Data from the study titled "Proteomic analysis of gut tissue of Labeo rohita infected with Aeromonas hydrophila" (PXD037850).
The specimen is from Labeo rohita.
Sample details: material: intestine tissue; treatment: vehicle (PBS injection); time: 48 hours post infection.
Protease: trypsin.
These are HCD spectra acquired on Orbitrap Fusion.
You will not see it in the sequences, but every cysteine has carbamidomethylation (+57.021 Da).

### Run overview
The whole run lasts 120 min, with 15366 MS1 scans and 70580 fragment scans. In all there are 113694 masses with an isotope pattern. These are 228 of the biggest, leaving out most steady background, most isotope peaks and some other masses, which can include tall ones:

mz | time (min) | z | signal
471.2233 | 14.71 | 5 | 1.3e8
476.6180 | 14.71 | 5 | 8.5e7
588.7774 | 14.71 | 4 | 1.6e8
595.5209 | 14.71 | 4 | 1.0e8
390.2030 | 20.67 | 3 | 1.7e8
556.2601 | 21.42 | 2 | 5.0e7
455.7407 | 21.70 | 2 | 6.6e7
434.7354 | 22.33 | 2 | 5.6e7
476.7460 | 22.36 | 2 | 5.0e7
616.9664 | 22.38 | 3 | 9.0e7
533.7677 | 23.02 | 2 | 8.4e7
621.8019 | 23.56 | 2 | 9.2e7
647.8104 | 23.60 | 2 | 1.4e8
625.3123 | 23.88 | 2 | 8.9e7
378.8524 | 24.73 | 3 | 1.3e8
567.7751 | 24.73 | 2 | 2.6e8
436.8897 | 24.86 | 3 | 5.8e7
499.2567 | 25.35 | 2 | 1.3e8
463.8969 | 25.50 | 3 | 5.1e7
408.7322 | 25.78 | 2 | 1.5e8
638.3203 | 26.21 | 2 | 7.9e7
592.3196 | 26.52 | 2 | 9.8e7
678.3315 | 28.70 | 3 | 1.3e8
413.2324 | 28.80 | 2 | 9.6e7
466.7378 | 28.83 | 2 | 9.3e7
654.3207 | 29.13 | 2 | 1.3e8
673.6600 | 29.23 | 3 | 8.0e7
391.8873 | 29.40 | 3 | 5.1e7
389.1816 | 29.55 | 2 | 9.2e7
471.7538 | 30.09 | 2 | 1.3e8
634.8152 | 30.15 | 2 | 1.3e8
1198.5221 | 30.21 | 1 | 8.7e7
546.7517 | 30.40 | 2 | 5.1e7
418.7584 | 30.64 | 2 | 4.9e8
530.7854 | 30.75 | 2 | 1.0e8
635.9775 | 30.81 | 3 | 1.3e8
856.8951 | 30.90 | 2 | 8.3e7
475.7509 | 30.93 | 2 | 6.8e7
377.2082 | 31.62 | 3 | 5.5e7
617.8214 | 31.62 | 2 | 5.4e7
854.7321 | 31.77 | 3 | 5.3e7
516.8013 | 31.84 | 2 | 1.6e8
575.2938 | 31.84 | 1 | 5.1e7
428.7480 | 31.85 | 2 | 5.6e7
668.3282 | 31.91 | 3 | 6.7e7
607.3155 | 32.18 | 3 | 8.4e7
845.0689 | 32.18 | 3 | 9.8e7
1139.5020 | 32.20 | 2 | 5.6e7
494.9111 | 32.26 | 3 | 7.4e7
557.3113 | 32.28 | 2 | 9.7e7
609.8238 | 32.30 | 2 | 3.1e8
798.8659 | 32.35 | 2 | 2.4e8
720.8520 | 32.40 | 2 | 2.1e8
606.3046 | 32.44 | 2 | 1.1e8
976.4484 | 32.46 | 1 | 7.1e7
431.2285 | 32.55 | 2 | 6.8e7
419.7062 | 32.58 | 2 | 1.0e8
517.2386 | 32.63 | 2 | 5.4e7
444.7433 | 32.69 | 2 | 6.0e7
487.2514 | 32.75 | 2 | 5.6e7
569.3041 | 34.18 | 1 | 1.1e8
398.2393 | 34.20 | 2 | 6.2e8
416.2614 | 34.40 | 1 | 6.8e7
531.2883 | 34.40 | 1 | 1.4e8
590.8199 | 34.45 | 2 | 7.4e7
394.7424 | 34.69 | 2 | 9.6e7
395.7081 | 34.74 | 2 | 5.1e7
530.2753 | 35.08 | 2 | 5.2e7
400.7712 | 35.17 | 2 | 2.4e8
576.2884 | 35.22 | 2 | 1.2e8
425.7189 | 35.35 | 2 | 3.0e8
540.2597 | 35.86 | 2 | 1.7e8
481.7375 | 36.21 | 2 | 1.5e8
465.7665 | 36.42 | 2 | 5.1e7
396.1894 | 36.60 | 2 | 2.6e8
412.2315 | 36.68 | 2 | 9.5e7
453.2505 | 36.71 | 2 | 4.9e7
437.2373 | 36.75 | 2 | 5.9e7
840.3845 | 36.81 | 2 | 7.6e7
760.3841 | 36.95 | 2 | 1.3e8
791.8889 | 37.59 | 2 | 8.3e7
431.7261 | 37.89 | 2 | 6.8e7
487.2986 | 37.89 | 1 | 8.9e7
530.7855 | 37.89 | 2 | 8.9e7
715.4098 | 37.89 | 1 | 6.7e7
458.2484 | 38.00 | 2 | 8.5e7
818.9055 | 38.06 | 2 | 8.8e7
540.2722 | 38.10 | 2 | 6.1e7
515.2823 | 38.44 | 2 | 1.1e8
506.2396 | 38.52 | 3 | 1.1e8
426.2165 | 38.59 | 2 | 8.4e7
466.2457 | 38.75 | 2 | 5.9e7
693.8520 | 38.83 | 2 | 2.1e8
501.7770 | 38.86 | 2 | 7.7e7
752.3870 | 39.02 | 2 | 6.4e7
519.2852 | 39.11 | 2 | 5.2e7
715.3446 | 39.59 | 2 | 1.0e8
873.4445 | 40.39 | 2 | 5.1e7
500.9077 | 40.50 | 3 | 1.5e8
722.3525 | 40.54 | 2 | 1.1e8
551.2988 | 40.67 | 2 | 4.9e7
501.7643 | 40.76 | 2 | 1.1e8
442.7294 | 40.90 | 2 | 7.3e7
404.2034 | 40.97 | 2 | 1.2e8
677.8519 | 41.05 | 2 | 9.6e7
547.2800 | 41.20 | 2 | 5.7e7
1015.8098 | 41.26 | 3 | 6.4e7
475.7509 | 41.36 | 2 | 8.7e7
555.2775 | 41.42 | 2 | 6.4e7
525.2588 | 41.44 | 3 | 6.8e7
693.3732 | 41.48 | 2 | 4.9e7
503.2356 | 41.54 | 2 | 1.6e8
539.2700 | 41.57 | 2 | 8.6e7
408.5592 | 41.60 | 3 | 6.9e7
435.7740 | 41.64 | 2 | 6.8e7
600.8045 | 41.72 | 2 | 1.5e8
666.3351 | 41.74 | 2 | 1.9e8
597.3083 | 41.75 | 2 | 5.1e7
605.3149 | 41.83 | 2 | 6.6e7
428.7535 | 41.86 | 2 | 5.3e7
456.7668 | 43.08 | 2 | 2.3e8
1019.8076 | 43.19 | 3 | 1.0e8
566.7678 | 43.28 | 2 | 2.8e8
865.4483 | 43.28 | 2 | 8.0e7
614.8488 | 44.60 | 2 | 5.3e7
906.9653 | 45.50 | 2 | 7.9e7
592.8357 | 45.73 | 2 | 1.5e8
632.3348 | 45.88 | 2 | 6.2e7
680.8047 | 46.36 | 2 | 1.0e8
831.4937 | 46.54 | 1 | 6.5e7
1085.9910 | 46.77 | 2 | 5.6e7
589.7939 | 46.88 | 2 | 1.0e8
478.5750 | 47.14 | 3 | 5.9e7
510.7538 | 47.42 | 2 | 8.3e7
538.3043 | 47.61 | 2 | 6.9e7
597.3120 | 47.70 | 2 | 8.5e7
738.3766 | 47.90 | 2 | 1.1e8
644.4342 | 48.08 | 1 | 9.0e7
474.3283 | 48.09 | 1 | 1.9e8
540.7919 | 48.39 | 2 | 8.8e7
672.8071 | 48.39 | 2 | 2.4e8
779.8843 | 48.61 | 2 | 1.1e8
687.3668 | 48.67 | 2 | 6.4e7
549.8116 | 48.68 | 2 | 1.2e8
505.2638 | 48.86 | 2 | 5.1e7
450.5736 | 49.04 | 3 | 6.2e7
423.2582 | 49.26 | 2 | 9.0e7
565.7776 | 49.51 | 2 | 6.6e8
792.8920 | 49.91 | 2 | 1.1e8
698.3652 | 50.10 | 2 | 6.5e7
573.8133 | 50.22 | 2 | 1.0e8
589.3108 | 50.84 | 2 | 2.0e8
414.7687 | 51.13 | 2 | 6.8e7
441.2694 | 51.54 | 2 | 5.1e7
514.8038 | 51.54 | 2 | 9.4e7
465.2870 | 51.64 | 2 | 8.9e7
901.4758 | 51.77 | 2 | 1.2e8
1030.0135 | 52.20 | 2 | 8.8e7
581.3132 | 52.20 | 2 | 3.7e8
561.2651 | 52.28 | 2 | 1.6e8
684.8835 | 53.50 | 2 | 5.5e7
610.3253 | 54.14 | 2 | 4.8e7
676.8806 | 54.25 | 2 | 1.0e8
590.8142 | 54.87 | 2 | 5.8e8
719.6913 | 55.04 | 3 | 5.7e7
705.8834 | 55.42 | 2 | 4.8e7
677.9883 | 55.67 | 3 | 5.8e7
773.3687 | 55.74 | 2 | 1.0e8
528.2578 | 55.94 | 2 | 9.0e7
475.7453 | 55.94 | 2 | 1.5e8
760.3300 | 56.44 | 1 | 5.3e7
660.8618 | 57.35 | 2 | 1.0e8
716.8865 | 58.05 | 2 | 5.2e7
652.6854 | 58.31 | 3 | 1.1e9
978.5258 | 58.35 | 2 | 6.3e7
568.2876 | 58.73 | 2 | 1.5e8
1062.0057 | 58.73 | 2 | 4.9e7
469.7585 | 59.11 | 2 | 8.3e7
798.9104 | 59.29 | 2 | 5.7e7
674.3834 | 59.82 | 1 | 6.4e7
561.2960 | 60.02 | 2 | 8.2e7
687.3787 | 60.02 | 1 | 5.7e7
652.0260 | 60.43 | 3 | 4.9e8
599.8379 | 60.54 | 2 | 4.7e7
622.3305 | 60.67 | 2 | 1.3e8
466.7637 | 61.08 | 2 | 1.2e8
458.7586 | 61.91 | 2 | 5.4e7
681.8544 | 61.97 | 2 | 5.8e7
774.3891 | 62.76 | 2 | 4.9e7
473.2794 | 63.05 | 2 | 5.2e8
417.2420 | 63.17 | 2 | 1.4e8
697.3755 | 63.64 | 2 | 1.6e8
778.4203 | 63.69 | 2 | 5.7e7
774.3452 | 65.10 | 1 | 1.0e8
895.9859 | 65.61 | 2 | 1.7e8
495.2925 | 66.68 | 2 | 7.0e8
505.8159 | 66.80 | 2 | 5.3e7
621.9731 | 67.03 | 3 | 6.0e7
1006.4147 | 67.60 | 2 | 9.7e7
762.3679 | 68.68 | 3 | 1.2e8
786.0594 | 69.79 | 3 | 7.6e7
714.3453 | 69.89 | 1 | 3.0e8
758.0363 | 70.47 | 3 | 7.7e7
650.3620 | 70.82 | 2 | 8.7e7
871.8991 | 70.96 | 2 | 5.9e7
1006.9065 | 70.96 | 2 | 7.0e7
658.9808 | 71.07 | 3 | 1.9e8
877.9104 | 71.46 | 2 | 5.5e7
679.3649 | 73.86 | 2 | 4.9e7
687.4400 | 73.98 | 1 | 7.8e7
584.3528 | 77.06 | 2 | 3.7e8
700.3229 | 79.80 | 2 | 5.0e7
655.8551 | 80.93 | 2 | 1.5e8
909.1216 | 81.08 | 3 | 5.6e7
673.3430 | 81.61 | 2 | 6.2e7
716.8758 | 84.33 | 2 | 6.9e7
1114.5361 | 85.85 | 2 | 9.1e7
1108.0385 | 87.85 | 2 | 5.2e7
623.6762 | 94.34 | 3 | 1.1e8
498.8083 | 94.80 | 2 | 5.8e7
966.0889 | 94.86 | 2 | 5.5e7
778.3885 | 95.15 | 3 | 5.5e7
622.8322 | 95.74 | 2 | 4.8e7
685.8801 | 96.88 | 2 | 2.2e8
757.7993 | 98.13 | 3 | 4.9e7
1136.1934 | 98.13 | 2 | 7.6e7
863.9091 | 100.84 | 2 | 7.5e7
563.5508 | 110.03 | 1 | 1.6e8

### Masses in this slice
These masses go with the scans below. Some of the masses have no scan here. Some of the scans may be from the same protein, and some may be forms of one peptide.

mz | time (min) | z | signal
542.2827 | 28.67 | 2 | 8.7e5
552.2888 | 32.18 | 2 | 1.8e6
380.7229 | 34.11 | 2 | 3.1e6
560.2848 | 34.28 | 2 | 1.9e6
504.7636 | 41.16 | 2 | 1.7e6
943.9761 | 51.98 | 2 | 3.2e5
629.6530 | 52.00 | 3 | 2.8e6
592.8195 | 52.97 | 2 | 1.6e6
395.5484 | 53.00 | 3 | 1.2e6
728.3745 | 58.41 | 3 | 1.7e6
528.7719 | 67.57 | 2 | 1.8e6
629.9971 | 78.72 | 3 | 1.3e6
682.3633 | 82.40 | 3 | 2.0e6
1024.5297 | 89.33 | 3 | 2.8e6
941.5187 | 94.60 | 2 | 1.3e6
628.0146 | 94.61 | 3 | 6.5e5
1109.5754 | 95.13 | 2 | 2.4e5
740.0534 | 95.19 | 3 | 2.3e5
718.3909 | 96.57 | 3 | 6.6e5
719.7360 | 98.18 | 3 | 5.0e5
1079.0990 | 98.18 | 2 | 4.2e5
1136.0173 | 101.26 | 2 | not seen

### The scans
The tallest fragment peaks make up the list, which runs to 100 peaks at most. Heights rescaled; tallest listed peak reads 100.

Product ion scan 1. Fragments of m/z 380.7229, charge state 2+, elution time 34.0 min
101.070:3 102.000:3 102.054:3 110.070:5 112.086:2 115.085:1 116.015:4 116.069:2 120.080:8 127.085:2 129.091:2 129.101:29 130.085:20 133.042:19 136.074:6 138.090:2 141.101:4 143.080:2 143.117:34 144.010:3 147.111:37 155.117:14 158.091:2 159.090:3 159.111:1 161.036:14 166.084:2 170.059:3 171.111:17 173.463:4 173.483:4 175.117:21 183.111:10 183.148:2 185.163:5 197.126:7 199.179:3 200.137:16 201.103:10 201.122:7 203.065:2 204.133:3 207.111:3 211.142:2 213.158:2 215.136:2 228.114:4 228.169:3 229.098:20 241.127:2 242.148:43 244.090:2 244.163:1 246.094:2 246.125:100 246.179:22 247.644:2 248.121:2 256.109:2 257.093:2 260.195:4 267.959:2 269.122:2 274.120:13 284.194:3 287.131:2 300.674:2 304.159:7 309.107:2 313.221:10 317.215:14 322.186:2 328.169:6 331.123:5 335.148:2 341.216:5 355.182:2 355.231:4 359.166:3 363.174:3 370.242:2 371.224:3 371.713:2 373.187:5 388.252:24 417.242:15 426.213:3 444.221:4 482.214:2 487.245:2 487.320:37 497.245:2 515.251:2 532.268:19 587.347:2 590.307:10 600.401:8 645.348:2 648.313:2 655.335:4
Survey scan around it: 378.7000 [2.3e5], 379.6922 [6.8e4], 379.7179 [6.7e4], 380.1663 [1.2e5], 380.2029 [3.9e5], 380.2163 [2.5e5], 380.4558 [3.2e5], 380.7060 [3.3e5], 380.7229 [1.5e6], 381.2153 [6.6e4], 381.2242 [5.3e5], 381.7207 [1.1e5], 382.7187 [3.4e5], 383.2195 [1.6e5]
Marked peaks:
  147.111 y1 +K
  246.179 y2 +V
  317.215 y3 +A
  388.252 y4 +A
  487.320 y5 +V
  244.163 y5++
  600.401 y6 +I
  274.120 b2 +CI
  373.187 b3 +V
  444.221 b4 +A
  129.101 y1-H2O
  130.085 y1-NH3
  228.169 y2-H2O
  370.242 y4-H2O
  371.224 y4-NH3
  256.109 b2-H2O
  426.213 b4-H2O
  497.245 b5-H2O
  133.042 a1
  246.125 a2
  371.713 parent-H2O++
  242.148 internal VAA
  284.194 internal IVA
  341.216 internal VAAV
  355.231 internal IVAA
Call: CIVAAVK - very strong
Source protein: Leucine-rich repeat-containing protein 23 (ROHU_022979, A0A498MUR7)

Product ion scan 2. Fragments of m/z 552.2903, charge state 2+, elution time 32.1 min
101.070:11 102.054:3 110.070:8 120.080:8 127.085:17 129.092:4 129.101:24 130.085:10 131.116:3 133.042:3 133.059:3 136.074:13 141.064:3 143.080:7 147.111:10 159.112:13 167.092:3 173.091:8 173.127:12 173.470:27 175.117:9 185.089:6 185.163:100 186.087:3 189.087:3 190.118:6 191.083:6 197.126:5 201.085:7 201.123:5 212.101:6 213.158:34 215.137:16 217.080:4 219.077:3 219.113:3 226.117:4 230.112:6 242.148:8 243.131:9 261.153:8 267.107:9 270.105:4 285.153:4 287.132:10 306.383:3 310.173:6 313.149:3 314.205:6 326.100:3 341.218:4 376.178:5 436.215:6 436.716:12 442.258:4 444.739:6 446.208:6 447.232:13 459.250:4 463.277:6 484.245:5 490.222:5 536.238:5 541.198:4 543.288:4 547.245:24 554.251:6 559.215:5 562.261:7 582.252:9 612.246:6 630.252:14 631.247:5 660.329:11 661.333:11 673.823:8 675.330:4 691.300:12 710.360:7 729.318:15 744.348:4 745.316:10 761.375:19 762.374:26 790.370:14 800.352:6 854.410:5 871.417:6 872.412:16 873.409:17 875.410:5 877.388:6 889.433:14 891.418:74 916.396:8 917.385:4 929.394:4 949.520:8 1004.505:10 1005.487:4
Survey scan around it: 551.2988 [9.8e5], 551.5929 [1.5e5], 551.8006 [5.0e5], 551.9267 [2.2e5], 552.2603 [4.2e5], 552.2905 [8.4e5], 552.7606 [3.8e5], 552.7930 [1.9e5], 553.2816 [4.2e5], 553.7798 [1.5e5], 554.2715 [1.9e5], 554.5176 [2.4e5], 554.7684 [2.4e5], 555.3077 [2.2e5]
Marked peaks:
  147.111 y1 +K
  310.173 y2 +Y
  447.232 y3 +H
  562.261 y4 +D
  691.300 y5 +E
  790.370 y6 +V
  891.418 y7 +T
  446.208 y7++
  1004.505 y8 +I
  213.158 b2 +VI
  314.205 b3 +T
  129.101 y1-H2O
  130.085 y1-NH3
  873.409 y7-H2O
  185.163 a2
  543.288 parent-H2O++
  102.054 imm E
  110.070 imm H
  136.074 imm Y
Call: VITVEDHYK - very strong
Source protein: Leucine-rich repeat-containing protein 23 (ROHU_022979, A0A498MUR7)

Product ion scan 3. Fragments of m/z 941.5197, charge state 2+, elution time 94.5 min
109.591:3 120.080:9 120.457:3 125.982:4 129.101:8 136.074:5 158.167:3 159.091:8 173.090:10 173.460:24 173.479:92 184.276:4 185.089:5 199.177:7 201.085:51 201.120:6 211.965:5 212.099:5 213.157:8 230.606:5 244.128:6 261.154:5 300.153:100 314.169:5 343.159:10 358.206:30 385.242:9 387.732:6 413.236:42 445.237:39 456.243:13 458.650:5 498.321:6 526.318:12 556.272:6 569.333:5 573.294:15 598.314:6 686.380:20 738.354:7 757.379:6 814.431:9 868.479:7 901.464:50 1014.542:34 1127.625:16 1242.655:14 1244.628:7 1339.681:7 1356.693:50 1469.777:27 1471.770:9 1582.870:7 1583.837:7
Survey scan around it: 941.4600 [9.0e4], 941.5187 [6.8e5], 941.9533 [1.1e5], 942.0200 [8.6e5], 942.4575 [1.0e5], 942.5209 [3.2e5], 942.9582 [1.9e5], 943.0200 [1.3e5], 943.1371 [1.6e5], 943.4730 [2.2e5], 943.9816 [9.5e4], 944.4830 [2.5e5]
Marked peaks:
  261.154 y2 +NK
  358.206 y3 +P
  445.237 y4 +S
  573.294 y5 +Q
  686.380 y6 +I
  814.431 y7 +Q
  901.464 y8 +S
  1014.542 y9 +L
  1127.625 y10 +L
  1242.655 y11 +D
  1356.693 y12 +N
  1469.777 y13 +I
  1582.870 y14 +L
  201.085 b2 +AE
  300.153 b3 +V
  413.236 b4 +L
  526.318 b5 +I
  868.479 b8 +NDL
  129.101 y1-H2O
  244.128 y2-NH3
  556.272 y5-NH3
  1339.681 y12-NH3
  738.354 b7-NH3
  173.090 a2
  385.242 a4
  498.321 a5
  185.089 internal SP
  201.120 internal LS
  212.099 internal PN
  213.157 internal VL
  343.159 internal IND
  456.243 internal LIND
Call: AEVLINDLLSQIQSPNK - very strong
Source protein: Leucine-rich repeat-containing protein 23 (ROHU_022979, A0A498MUR7)

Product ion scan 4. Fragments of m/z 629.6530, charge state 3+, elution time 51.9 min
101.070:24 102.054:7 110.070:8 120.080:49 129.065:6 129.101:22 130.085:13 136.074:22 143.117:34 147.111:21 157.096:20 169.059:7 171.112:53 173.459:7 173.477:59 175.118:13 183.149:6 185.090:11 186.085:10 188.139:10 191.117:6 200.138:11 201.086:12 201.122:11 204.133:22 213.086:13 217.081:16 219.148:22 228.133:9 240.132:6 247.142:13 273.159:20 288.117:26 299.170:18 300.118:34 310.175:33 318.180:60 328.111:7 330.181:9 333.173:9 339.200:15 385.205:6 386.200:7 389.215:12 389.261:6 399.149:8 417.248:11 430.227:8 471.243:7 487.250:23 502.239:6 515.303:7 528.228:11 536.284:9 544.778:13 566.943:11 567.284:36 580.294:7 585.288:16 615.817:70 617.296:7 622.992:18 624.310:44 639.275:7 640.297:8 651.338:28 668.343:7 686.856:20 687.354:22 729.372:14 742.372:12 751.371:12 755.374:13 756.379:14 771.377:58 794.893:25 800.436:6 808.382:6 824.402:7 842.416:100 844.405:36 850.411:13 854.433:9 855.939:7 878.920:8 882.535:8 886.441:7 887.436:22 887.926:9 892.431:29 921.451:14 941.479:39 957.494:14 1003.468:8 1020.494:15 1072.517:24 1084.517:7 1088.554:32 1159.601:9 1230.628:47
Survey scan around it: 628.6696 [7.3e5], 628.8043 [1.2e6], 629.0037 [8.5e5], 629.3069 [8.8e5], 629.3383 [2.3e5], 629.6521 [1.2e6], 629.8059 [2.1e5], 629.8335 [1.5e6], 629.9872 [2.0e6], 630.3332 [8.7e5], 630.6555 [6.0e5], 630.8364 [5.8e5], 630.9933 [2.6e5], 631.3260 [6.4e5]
Marked peaks:
  147.111 y1 +K
  310.175 y2 +Y
  668.343 y5 +MNI
  755.374 y6 +S
  892.431 y7 +H
  1020.494 y8 +Q
  567.284 y9++ +L
  1230.628 y10 +P
  615.817 y10++
  651.338 y11++ +A
  686.856 y12++ +A
  751.371 y13++ +E
  794.893 y14++ +S
  887.436 y16++ +GQ
  171.112 b2 +LG
  299.170 b3 +Q
  386.200 b4 +S
  129.101 y1-H2O
  130.085 y1-NH3
  1003.468 y8-NH3
  502.239 y8-NH3++
  742.372 y13-H2O++
  850.411 y15-NH3++
  878.920 y16-NH3++
  640.297 b7-NH3
  143.117 a2
  240.132 internal AAP
  288.117 internal SEA
  339.200 internal PLQ
  101.070 imm Q
  102.054 imm E
  110.070 imm H
  136.074 imm Y
  687.354 y12++ isotope
Call: LGQSEAAPLQHSMNIYK - very strong
Source protein: Leucine-rich repeat-containing protein 23 (ROHU_022979, A0A498MUR7)

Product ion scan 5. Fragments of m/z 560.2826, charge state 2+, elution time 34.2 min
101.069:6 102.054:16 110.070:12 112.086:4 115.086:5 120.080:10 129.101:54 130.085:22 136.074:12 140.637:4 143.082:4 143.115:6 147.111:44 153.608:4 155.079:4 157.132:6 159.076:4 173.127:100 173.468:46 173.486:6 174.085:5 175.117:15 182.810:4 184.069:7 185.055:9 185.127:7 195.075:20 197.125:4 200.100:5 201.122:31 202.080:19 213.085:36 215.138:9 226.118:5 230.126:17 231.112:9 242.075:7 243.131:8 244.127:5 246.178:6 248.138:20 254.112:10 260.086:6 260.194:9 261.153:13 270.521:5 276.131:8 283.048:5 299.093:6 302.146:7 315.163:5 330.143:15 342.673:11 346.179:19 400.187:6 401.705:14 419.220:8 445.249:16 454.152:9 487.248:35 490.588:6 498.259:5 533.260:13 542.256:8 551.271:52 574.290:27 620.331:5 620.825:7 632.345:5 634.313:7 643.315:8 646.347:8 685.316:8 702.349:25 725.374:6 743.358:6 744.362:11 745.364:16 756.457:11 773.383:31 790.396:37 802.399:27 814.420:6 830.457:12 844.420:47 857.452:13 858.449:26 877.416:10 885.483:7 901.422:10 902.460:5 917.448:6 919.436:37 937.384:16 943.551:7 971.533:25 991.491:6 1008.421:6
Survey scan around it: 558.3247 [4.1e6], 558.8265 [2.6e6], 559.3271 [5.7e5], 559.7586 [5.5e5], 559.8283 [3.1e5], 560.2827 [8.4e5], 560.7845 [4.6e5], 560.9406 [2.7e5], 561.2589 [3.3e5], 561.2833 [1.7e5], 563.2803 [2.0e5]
Marked peaks:
  175.117 y1 +R
  346.179 y3 +GN
  445.249 y4 +V
  574.290 y5 +E
  702.349 y6 +Q
  773.383 y7 +A
  844.420 y8 +A
  991.491 y9 +F
  276.131 b2 +QF
  685.316 y6-NH3
  342.673 y6-H2O++
  487.248 y9-H2O++
  330.143 b3-NH3
  101.069 a1
  248.138 a2
  551.271 parent-H2O++
  102.054 imm E
  112.086 imm R-NH3
  120.080 imm F
Call: QFAAQEVGNR - very strong
Source protein: UBX domain-containing protein 4 (H4Q32_026591, A0ABQ8LCD9)

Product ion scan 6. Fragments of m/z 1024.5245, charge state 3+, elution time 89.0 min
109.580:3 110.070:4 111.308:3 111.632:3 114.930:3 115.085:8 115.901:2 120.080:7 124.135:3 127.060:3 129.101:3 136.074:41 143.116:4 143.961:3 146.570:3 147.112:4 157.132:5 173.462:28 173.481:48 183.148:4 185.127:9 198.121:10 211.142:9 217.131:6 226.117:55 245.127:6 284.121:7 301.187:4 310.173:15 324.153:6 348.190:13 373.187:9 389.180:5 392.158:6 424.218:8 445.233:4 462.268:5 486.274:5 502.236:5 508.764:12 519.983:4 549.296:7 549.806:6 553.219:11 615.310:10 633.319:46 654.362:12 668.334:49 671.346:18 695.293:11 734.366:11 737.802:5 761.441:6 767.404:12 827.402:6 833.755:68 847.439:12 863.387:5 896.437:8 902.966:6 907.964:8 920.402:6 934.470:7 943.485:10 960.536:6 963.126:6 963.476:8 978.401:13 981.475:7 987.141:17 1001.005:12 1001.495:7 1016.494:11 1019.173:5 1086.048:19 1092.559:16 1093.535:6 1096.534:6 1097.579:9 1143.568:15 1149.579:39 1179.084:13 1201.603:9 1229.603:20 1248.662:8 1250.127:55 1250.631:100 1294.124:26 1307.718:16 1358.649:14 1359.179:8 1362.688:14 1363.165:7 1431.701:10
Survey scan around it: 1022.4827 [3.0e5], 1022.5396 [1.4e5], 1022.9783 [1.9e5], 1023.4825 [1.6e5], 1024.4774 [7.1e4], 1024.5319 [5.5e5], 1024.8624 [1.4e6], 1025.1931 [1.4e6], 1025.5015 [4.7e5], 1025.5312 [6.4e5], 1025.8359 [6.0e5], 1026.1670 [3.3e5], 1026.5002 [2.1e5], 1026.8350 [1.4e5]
Marked peaks:
  147.112 y1 +K
  310.173 y2 +Y
  633.319 y5 +PPE
  734.366 y6 +T
  847.439 y7 +L
  960.536 y8 +L
  1097.579 y9 +H
  549.296 y9++
  1307.718 y11 +PI
  654.362 y11++
  761.441 y13++ +LT
  1201.603 y22++
  1250.127 y23++ +P
  1362.688 y25++ +PQ
  185.127 b2 +AL
  348.190 b3 +Y
  445.233 b4 +P
  767.404 b7 +QPP
  129.101 y1-H2O
  615.310 y5-H2O
  943.485 y8-NH3
  157.132 a2
  284.121 internal PAD
  324.153 internal PPE
  389.180 internal YPQ
  553.219 internal PPNED
  110.070 imm H
  136.074 imm Y
  1250.631 y23++ isotope
Call: ALYPQPPNEDAAPADLTPIHLLTPPEYK - strong
Source protein: Leucine-rich repeat-containing protein 23 (ROHU_022979, A0A498MUR7)

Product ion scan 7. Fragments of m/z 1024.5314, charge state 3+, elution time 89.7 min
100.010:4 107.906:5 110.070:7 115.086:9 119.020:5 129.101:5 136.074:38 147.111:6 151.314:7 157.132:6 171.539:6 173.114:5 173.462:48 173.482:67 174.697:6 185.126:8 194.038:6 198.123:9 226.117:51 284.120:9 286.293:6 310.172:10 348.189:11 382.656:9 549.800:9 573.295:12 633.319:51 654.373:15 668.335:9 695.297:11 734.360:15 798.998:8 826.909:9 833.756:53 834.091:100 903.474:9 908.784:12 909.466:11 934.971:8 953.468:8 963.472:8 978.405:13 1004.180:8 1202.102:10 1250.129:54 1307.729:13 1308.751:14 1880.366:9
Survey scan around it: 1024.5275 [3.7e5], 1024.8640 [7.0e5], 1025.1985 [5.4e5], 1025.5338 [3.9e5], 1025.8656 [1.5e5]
Same precursor as scan 6. The peaks in common include that scan's b3, y1, y2, y5, y6, y11, y11++ and y23++.
Marked peaks:
  147.111 y1 +K
  310.172 y2 +Y
  633.319 y5 +PPE
  734.360 y6 +T
  1307.729 y11
  654.373 y11++
  1250.129 y23++
  185.126 b2 +AL
  348.189 b3 +Y
  573.295 b5 +PQ
  129.101 y1-H2O
  157.132 a2
  284.120 internal PAD
  110.070 imm H
  136.074 imm Y
Call: ALYPQPPNEDAAPADLTPIHLLTPPEYK - strong
Source protein: Leucine-rich repeat-containing protein 23 (ROHU_022979, A0A498MUR7)

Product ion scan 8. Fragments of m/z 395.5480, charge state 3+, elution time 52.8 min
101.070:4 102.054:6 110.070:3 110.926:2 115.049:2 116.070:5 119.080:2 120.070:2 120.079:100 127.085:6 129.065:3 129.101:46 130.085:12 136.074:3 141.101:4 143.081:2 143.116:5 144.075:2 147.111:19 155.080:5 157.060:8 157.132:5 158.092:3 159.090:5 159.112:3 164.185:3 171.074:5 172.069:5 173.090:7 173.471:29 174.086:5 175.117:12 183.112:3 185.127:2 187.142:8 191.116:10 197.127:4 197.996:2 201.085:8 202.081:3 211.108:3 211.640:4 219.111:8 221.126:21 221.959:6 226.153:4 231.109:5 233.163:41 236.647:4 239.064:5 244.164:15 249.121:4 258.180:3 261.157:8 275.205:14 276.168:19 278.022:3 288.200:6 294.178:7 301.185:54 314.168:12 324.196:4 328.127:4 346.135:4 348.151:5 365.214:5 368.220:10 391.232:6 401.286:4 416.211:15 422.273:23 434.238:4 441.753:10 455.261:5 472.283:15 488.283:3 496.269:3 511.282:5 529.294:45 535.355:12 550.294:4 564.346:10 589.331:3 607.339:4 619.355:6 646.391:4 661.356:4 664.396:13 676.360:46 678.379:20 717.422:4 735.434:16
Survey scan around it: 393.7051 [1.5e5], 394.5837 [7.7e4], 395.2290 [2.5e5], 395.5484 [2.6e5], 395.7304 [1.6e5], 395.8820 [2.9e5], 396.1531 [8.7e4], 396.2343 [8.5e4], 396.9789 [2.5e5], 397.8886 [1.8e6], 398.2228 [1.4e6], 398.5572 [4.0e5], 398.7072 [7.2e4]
Marked peaks:
  147.111 y1 +K
  275.205 y2 +K
  422.273 y3 +F
  211.640 y3++
  535.355 y4 +I
  664.396 y5 +E
  735.434 y6 +A
  368.220 y6++
  441.753 y7++ +F
  202.081 b2 +NS
  129.101 y1-H2O
  130.085 y1-NH3
  258.180 y2-NH3
  646.391 y5-H2O
  717.422 y6-H2O
  174.086 a2
  314.168 internal AEI
  348.151 internal FAE
  102.054 imm E
  120.079 imm F
Call: NSTFAEIFKK - very strong
Source protein: Leucine-rich repeat-containing protein 23 (ROHU_022979, A0A498MUR7)

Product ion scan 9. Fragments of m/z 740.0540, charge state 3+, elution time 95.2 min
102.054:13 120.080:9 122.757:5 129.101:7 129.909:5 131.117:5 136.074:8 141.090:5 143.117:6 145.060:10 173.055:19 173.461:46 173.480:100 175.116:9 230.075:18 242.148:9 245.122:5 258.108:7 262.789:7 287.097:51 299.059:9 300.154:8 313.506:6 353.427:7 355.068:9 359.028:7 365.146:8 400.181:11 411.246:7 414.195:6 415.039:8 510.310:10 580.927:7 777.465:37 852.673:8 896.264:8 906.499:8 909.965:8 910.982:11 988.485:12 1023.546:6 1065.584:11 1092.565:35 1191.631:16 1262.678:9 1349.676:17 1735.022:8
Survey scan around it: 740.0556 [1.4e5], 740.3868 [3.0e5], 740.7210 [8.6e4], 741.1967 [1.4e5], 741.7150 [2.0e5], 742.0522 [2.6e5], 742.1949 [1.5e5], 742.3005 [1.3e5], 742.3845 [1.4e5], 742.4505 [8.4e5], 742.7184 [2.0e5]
Marked peaks:
  175.116 y1 +R
  411.246 y3 +VH
  510.310 y4 +V
  777.465 y7 +PGI
  906.499 y8 +E
  1092.565 y10 +GE
  1191.631 y11 +V
  1262.678 y12 +A
  909.965 y18++
  1023.546 y21++ +GGL
  173.055 b1 +[+43.0058]-E
  230.075 b2 +G
  287.097 b3 +G
  400.181 b4 +L
  145.060 a1
  258.108 internal GEA
  300.154 internal LGE
  102.054 imm E
Call: [+43.0058]-EGGLGEAVLSAVGEEPGIVVHR - strong
Source protein: Leucine-rich repeat-containing protein 23 (ROHU_022979, A0A498MUR7)

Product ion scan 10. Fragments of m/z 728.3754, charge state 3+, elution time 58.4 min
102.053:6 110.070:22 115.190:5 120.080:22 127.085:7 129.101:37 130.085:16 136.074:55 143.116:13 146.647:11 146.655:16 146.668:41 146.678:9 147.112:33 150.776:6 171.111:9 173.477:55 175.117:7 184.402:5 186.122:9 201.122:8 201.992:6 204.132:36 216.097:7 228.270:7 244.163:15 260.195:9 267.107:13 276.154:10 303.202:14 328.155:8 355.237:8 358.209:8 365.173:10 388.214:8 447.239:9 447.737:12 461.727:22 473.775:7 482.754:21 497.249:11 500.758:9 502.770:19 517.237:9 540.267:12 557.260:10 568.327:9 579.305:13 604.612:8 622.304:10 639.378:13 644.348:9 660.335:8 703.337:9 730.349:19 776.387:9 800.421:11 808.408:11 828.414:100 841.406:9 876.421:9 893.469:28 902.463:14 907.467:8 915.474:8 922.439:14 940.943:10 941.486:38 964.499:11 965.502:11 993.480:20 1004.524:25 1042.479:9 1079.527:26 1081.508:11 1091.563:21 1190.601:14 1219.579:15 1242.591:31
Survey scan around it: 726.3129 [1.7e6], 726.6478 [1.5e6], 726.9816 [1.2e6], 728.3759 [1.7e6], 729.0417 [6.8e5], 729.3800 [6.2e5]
Marked peaks:
  147.112 y1 +K
  204.132 y2 +G
  303.202 y3 +V
  579.305 y5 +FE
  893.469 y8 +GEK
  447.239 y8++
  964.499 y9 +A
  482.754 y9++
  1079.527 y10 +D
  540.267 y10++
  1242.591 y11 +Y
  557.260 b5
  365.173 b7++ +TA
  828.414 b8 +V
  941.486 b9 +I
  1219.579 b11 +YD
  876.421 b16++
  940.943 b17++ +E
  129.101 y1-H2O
  130.085 y1-NH3
  186.122 y2-H2O
  328.155 b3-NH3
  730.349 b14-NH3++
  800.421 a8
  102.053 imm E
  120.080 imm F
  136.074 imm Y
  965.502 y9 isotope
Call: TSRPDTAVIYDAGEKFEVGK - strong
Source protein: Leucine-rich repeat-containing protein 23 (ROHU_022979, A0A498MUR7)

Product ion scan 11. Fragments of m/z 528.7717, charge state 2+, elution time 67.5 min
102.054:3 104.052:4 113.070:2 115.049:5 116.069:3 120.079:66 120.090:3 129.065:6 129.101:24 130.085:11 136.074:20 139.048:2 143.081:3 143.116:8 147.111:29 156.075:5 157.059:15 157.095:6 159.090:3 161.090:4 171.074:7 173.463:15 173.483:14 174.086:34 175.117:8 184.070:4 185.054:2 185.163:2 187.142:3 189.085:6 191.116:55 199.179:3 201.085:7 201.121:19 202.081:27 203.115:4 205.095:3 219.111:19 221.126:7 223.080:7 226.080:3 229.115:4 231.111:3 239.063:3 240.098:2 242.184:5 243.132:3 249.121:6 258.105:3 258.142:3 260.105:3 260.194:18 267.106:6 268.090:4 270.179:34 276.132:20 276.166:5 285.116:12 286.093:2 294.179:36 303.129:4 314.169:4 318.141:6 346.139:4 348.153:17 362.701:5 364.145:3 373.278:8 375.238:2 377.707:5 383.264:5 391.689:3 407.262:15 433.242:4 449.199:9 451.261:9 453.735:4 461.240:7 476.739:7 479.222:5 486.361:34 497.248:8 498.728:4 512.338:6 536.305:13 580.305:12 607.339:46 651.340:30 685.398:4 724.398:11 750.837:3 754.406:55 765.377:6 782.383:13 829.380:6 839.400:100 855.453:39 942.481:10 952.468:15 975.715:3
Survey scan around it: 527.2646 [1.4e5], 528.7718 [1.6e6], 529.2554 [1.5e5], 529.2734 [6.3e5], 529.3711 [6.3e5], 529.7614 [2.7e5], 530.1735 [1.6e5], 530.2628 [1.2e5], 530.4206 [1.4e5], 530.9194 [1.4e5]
Against scan 8, this peptide measures about 128.09 Da lighter. Shared peaks include scan 8's b2 and y1. Moved by the same mass, divided by the ion's charge: scan 8's y3 to 294.179 (y2 here), y4 to 407.262 (y3 here), y5 to 536.305 (y4 here), y6 to 607.339 (y5 here), y7++ to 377.707 (y6++ here).
Marked peaks:
  147.111 y1 +K
  294.179 y2 +F
  407.262 y3 +I
  536.305 y4 +E
  607.339 y5 +A
  754.406 y6 +F
  377.707 y6++
  855.453 y7 +T
  942.481 y8 +S
  202.081 b2 +NS
  303.129 b3 +T
  129.101 y1-H2O
  130.085 y1-NH3
  276.166 y2-H2O
  184.070 b2-H2O
  185.054 b2-NH3
  285.116 b3-H2O
  174.086 a2
  314.169 internal AEI
  348.153 internal FAE
  449.199 internal TFAE
  102.054 imm E
  120.079 imm F
Call: NSTFAEIFK - very strong
Source protein: Leucine-rich repeat-containing protein 23 (ROHU_022979, A0A498MUR7)
Another precursor seems to contribute: AFGMAEYLR, charge 2, m/z 529.26; its peaks: y1 175.117, b2 219.111, b3 276.132, y3 451.261, y4 580.305, y5 651.340, y6 782.383, y7 839.400

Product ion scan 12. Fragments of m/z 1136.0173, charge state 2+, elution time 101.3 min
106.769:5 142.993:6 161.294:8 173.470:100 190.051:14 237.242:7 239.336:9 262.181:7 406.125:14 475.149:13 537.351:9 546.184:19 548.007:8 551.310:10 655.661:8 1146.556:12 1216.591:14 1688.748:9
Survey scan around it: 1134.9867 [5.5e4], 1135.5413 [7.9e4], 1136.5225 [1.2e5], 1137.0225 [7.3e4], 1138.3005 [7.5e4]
Marked peaks:
  551.310 y5
  1216.591 y12
  190.051 b1 +[+42.0106]-M[+15.9949]
  406.125 b3 +ES
  475.149 b4-H2O
  546.184 b5-H2O
Call: [+42.0106]-M[+15.9949]ESSAYGASLAGGAFDFGSFIK - weak
Source protein: Synaptogyrin (ROHU_028886, A0A498M0K0), if the peptide is right

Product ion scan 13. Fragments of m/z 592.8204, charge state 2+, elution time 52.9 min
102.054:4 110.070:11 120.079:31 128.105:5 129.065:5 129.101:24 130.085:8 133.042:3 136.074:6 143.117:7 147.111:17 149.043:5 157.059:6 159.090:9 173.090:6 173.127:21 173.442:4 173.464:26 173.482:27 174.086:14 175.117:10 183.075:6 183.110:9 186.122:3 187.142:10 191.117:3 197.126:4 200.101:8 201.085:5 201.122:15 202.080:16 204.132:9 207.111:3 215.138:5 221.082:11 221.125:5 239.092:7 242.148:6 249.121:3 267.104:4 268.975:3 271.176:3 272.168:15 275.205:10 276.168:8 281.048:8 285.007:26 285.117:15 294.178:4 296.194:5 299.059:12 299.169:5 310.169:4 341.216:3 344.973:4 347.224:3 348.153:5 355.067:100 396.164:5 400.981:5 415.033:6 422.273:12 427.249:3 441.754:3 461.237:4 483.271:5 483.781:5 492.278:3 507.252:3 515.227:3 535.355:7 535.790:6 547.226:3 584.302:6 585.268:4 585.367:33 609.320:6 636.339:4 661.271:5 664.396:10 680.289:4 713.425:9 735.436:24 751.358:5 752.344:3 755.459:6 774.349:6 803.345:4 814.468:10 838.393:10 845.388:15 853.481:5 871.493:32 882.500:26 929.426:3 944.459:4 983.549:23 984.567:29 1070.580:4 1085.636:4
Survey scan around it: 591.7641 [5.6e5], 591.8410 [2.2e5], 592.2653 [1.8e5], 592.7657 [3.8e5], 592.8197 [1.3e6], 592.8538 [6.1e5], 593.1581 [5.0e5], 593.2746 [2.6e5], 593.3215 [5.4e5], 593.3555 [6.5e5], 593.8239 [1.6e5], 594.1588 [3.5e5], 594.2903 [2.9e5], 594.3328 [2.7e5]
The same neutral mass as scan 8, at another charge and at about the same time. Recurring here: scan 8's b2, y1, y2, y3, y4, y5, y6 and y7++.
Marked peaks:
  147.111 y1 +K
  275.205 y2 +K
  422.273 y3 +F
  535.355 y4 +I
  664.396 y5 +E
  735.436 y6 +A
  882.500 y7 +F
  441.754 y7++
  983.549 y8 +T
  492.278 y8++
  1070.580 y9 +S
  535.790 y9++
  202.080 b2 +NS
  129.101 y1-H2O
  130.085 y1-NH3
  483.271 y8-H2O++
  285.117 b3-H2O
  174.086 a2
  584.302 parent-NH3++
  348.153 internal FAE
  461.237 internal FAEI
  102.054 imm E
  120.079 imm F
Call: NSTFAEIFKK - very strong
Source protein: Leucine-rich repeat-containing protein 23 (ROHU_022979, A0A498MUR7)

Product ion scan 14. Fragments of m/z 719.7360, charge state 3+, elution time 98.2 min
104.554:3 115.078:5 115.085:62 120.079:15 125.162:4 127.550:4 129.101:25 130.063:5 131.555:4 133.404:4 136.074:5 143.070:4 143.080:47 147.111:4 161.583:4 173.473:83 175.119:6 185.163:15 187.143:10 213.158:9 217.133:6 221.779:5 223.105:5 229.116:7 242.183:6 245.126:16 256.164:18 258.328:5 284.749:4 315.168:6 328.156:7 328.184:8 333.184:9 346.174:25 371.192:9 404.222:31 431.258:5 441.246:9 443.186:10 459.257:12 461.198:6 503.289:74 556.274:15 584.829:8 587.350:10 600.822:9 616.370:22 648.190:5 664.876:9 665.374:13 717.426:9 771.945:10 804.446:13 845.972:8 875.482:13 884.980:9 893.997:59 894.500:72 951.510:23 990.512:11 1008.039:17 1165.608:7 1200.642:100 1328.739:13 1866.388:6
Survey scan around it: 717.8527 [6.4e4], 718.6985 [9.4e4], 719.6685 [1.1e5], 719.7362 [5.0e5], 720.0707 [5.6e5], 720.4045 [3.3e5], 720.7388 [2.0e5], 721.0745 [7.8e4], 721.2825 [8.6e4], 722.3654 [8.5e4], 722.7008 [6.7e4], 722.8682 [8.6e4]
Marked peaks:
  175.119 y1 +R
  333.184 y3 +SA
  404.222 y4 +A
  503.289 y5 +V
  616.370 y6 +I
  717.426 y7 +T
  804.446 y8 +S
  875.482 y9 +A
  990.512 y10 +D
  1200.642 y12 +PL
  600.822 y12++
  1328.739 y13 +K
  664.876 y13++
  771.945 y15++ +TI
  893.997 y17++ +PF
  951.510 y18++ +D
  1008.039 y19++ +I
  143.080 b1 +[+43.0058]-V
  256.164 b2 +I
  371.192 b3 +D
  884.980 y17-H2O++
  115.085 a1
  185.163 internal IV-CO
  213.158 internal IV
  217.133 internal PF-CO
  229.116 internal ID
  242.183 internal IK
  245.126 internal PF
  346.174 internal PFT
  459.257 internal PFTI
  461.198 internal DPFT
  587.350 internal PFTIK
  120.079 imm F
  665.374 y13++ isotope
  894.500 y17++ isotope
Call: [+43.0058]-VIDPFTIKPLDASTIVASAR - strong
Source protein: Leucine-rich repeat-containing protein 23 (ROHU_022979, A0A498MUR7)

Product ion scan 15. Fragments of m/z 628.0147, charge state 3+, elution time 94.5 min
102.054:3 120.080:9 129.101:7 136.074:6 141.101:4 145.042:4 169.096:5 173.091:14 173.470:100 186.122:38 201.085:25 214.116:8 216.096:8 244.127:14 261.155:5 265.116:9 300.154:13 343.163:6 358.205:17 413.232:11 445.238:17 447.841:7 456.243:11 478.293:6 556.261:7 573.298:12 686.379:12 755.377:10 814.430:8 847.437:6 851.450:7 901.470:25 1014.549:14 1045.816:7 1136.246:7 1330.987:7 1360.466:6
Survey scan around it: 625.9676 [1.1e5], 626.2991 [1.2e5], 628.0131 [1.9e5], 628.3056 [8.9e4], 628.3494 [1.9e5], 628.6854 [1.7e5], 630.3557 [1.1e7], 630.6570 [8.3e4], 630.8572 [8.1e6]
Same neutral mass as scan 3, at another charge and at about the same time. Shared peaks include scan 3's y2, y3, y4, y5, y6, y7, y8 and y9.
Marked peaks:
  261.155 y2 +NK
  358.205 y3 +P
  445.238 y4 +S
  573.298 y5 +Q
  686.379 y6 +I
  814.430 y7 +Q
  901.470 y8 +S
  1014.549 y9 +L
  201.085 b2 +AE
  300.154 b3 +V
  413.232 b4 +L
  755.377 b7 +IND
  129.101 y1-H2O
  244.127 y2-NH3
  214.116 y4-H2O++
  556.261 y5-NH3
  851.450 b8-NH3
  173.091 a2
  216.096 internal SQ
  456.243 internal LIND
  102.054 imm E
Call: AEVLINDLLSQIQSPNK - very strong
Source protein: Leucine-rich repeat-containing protein 23 (ROHU_022979, A0A498MUR7)

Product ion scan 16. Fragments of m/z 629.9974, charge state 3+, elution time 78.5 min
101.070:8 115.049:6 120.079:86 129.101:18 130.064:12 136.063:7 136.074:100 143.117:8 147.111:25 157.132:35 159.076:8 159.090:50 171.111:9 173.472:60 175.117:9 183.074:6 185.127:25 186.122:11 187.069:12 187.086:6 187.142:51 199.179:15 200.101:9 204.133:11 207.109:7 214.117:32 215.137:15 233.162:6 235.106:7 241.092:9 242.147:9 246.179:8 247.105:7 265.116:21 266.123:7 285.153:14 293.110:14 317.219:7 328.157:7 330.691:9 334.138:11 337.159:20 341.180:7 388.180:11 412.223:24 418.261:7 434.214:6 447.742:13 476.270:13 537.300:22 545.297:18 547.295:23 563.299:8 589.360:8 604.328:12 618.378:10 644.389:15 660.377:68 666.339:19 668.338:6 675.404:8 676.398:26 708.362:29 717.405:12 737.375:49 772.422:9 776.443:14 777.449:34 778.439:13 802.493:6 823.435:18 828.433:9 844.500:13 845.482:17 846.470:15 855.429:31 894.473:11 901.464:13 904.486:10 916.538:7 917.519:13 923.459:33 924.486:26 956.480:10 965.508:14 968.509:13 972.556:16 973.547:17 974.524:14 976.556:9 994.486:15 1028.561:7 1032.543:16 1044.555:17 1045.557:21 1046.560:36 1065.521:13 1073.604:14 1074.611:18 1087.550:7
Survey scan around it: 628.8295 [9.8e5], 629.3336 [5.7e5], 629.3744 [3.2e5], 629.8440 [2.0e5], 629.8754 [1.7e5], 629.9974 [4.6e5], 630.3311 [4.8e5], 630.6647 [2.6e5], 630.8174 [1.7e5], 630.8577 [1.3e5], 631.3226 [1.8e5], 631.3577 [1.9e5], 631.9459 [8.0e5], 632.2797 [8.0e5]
Marked peaks:
  147.111 y1 +K
  246.179 y2 +V
  537.300 y5 +AGY
  666.339 y6 +E
  737.375 y7 +A
  923.459 y8 +W
  994.486 y9 +A
  1065.521 y10 +A
  266.123 b3 +GHA
  337.159 b4 +A
  434.214 b5 +P
  547.295 b6 +I
  660.377 b7 +L
  330.691 b7++
  823.435 b8 +Y
  412.223 b8++
  894.473 b9 +A
  447.742 b9++
  965.508 b10 +A
  129.101 y1-H2O
  136.074 imm Y
  159.090 imm W
Call: GHAAPILYAAWAEAGYVK - very strong
Source protein: Leucine-rich repeat-containing protein 23 (ROHU_022979, A0A498MUR7)

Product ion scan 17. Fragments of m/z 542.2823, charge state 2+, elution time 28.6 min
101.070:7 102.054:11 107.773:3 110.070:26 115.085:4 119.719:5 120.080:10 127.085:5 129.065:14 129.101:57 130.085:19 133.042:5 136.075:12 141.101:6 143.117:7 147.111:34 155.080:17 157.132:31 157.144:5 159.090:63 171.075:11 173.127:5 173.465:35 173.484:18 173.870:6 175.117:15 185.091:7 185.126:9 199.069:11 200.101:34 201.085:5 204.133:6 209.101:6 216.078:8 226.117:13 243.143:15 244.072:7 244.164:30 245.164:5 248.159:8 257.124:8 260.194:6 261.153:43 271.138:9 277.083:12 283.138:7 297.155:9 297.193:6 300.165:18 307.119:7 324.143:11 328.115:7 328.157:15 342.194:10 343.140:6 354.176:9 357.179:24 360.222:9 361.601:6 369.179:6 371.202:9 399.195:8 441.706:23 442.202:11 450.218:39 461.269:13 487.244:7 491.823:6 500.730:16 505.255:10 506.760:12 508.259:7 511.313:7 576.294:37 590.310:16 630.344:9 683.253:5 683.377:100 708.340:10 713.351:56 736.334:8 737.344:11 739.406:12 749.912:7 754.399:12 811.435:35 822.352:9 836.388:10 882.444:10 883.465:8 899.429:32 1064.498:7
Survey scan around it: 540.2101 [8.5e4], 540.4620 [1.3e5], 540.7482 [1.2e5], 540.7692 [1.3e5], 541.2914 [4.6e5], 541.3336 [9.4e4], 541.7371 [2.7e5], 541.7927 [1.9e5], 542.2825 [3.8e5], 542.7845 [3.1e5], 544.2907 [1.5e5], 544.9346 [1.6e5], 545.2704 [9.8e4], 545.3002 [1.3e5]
Marked peaks:
  147.111 y1 +K
  248.159 y2 +T
  505.255 y4 +EQ
  576.294 y5 +A
  713.351 y6 +H
  357.179 y6++
  899.429 y7 +W
  450.218 y7++
  506.760 y8++ +L
  185.126 b2 +AL
  371.202 b3 +W
  508.259 b4 +H
  708.340 b6 +AE
  129.101 y1-H2O
  130.085 y1-NH3
  487.244 y4-H2O
  441.706 y7-NH3++
  157.132 a2
  101.070 imm Q
  102.054 imm E
  110.070 imm H
  159.090 imm W
Call: ALWHAEQTK - very strong
Source protein: Leucine-rich repeat-containing protein 23 (ROHU_022979, A0A498MUR7)

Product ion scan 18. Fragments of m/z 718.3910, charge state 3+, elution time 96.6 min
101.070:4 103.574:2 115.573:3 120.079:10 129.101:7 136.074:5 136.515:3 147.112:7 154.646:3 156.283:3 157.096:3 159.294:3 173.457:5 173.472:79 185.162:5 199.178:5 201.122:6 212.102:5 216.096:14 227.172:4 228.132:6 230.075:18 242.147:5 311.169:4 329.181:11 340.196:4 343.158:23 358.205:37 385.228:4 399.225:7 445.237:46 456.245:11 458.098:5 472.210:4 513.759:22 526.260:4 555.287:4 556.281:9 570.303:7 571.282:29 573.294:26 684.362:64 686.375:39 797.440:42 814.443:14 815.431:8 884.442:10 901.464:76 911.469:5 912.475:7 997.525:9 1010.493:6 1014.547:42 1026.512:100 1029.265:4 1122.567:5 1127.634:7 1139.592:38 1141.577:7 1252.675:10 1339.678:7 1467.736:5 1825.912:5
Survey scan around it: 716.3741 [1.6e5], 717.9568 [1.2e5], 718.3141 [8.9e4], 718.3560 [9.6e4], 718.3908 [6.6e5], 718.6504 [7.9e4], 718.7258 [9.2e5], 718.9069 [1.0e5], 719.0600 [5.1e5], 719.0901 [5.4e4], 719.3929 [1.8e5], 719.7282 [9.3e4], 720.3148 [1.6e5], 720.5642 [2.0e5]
Relative to scan 3, the neutral mass is about 271.13 Da heavier. Recurring here: that scan's y3, y4, y5, y6, y7, y8, y9 and y10. Shifted by that mass: that scan's b2 to 472.210 (b4 here), b3 to 571.282 (b5 here), b4 to 684.362 (b6 here), b5 to 797.440 (b7 here), b8 to 1139.592 (b10 here).
Marked peaks:
  147.112 y1 +K
  358.205 y3 +PN
  445.237 y4 +S
  573.294 y5 +Q
  686.375 y6 +I
  814.443 y7 +Q
  901.464 y8 +S
  1014.547 y9 +L
  1127.634 y10 +L
  472.210 b4
  571.282 b5 +V
  684.362 b6 +L
  797.440 b7 +I
  399.225 b7++
  456.245 b8++ +N
  1026.512 b9 +D
  513.759 b9++
  1139.592 b10 +L
  570.303 b10++
  1252.675 b11 +L
  129.101 y1-H2O
  340.196 y3-H2O
  555.287 y5-H2O
  884.442 y8-NH3
  997.525 y9-NH3
  1339.678 y12-NH3
  1122.567 b10-NH3
  199.178 internal LI-CO
  201.122 internal LS
  212.102 internal PN
  216.096 internal SQ
  227.172 internal LI
  228.132 internal IN
  230.075 internal ND
  242.147 internal QI
  311.169 internal LSQ-H2O
  329.181 internal LSQ
  343.158 internal IND
  101.070 imm Q
Call: DRAEVLINDLLSQIQSPNK - very strong
Source protein: Leucine-rich repeat-containing protein 23 (ROHU_022979, A0A498MUR7)

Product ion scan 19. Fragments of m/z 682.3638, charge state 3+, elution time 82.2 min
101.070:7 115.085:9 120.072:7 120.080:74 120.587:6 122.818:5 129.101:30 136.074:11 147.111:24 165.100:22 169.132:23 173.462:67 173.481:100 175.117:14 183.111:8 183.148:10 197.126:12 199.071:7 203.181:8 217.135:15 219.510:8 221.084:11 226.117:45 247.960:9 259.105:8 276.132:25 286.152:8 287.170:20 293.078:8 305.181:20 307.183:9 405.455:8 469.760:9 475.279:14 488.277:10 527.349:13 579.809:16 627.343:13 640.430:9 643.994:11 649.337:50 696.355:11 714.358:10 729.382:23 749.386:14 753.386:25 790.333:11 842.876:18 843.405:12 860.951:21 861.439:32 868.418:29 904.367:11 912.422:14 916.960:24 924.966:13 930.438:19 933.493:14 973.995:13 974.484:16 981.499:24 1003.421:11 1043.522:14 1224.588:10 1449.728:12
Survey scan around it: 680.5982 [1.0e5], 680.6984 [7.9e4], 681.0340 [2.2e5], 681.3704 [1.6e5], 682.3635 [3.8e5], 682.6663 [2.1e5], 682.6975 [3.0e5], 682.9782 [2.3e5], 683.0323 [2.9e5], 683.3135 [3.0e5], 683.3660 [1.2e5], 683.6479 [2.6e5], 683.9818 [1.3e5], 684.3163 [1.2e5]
Marked peaks:
  147.111 y1 +K
  305.181 y3 +SA
  475.279 y5 +GI
  753.386 y7 +MF
  868.418 y8 +D
  981.499 y9 +L
  860.951 y16++
  924.966 y17++ +Q
  649.337 y18+++ +P
  197.126 b2 +VP
  129.101 y1-H2O
  287.170 y3-H2O
  933.493 b9-H2O
  169.132 a2
  101.070 imm Q
  120.080 imm F
Call: VPQSGKPQELLDMFGISAK - strong
Source protein: Leucine-rich repeat-containing protein 23 (ROHU_022979, A0A498MUR7)

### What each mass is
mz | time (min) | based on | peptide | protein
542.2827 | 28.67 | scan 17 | ALWHAEQTK | Leucine-rich repeat-containing protein 23 (A0A498MUR7)
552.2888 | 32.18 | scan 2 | VITVEDHYK | Leucine-rich repeat-containing protein 23 (A0A498MUR7)
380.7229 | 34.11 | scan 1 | CIVAAVK | Leucine-rich repeat-containing protein 23 (A0A498MUR7)
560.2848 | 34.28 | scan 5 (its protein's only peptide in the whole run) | QFAAQEVGNR | UBX domain-containing protein 4 (A0ABQ8LCD9) (rests on one peptide)
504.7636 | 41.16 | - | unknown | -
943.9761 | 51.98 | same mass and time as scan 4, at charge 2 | LGQSEAAPLQHSMNIYK | Leucine-rich repeat-containing protein 23 (A0A498MUR7)
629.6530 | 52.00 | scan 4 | LGQSEAAPLQHSMNIYK | Leucine-rich repeat-containing protein 23 (A0A498MUR7)
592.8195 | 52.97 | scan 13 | NSTFAEIFKK | Leucine-rich repeat-containing protein 23 (A0A498MUR7)
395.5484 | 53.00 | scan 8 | NSTFAEIFKK | Leucine-rich repeat-containing protein 23 (A0A498MUR7)
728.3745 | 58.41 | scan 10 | TSRPDTAVIYDAGEKFEVGK | Leucine-rich repeat-containing protein 23 (A0A498MUR7)
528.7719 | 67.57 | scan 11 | NSTFAEIFK | Leucine-rich repeat-containing protein 23 (A0A498MUR7)
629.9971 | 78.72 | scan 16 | GHAAPILYAAWAEAGYVK | Leucine-rich repeat-containing protein 23 (A0A498MUR7)
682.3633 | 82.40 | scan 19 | VPQSGKPQELLDMFGISAK | Leucine-rich repeat-containing protein 23 (A0A498MUR7)
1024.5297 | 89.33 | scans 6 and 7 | ALYPQPPNEDAAPADLTPIHLLTPPEYK | Leucine-rich repeat-containing protein 23 (A0A498MUR7)
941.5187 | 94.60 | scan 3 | AEVLINDLLSQIQSPNK | Leucine-rich repeat-containing protein 23 (A0A498MUR7)
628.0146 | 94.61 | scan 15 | AEVLINDLLSQIQSPNK | Leucine-rich repeat-containing protein 23 (A0A498MUR7)
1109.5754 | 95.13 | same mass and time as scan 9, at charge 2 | [+43.0058]-EGGLGEAVLSAVGEEPGIVVHR | Leucine-rich repeat-containing protein 23 (A0A498MUR7)
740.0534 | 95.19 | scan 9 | [+43.0058]-EGGLGEAVLSAVGEEPGIVVHR | Leucine-rich repeat-containing protein 23 (A0A498MUR7)
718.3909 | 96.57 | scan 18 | DRAEVLINDLLSQIQSPNK | Leucine-rich repeat-containing protein 23 (A0A498MUR7)
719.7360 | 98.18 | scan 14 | [+43.0058]-VIDPFTIKPLDASTIVASAR | Leucine-rich repeat-containing protein 23 (A0A498MUR7)
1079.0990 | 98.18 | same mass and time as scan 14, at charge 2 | [+43.0058]-VIDPFTIKPLDASTIVASAR | Leucine-rich repeat-containing protein 23 (A0A498MUR7)
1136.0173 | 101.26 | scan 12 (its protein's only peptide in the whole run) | [+42.0106]-M[+15.9949]ESSAYGASLAGGAFDFGSFIK (uncertain) | Synaptogyrin (A0A498M0K0), if the peptide is right (rests on one peptide)

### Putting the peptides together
- Scans 1, 2, 3, 4, 6, 7, 8, 9, 10, 11, 13, 14, 15, 16, 17, 18 and 19: 14 peptides of Leucine-rich repeat-containing protein 23 (ROHU_022979, A0A498MUR7). These scans cover residues 333-350, 444-460, 484-492, 525-571, 605-614, 733-752, 792-811, 817-847 and 853-878 of its 883 residues.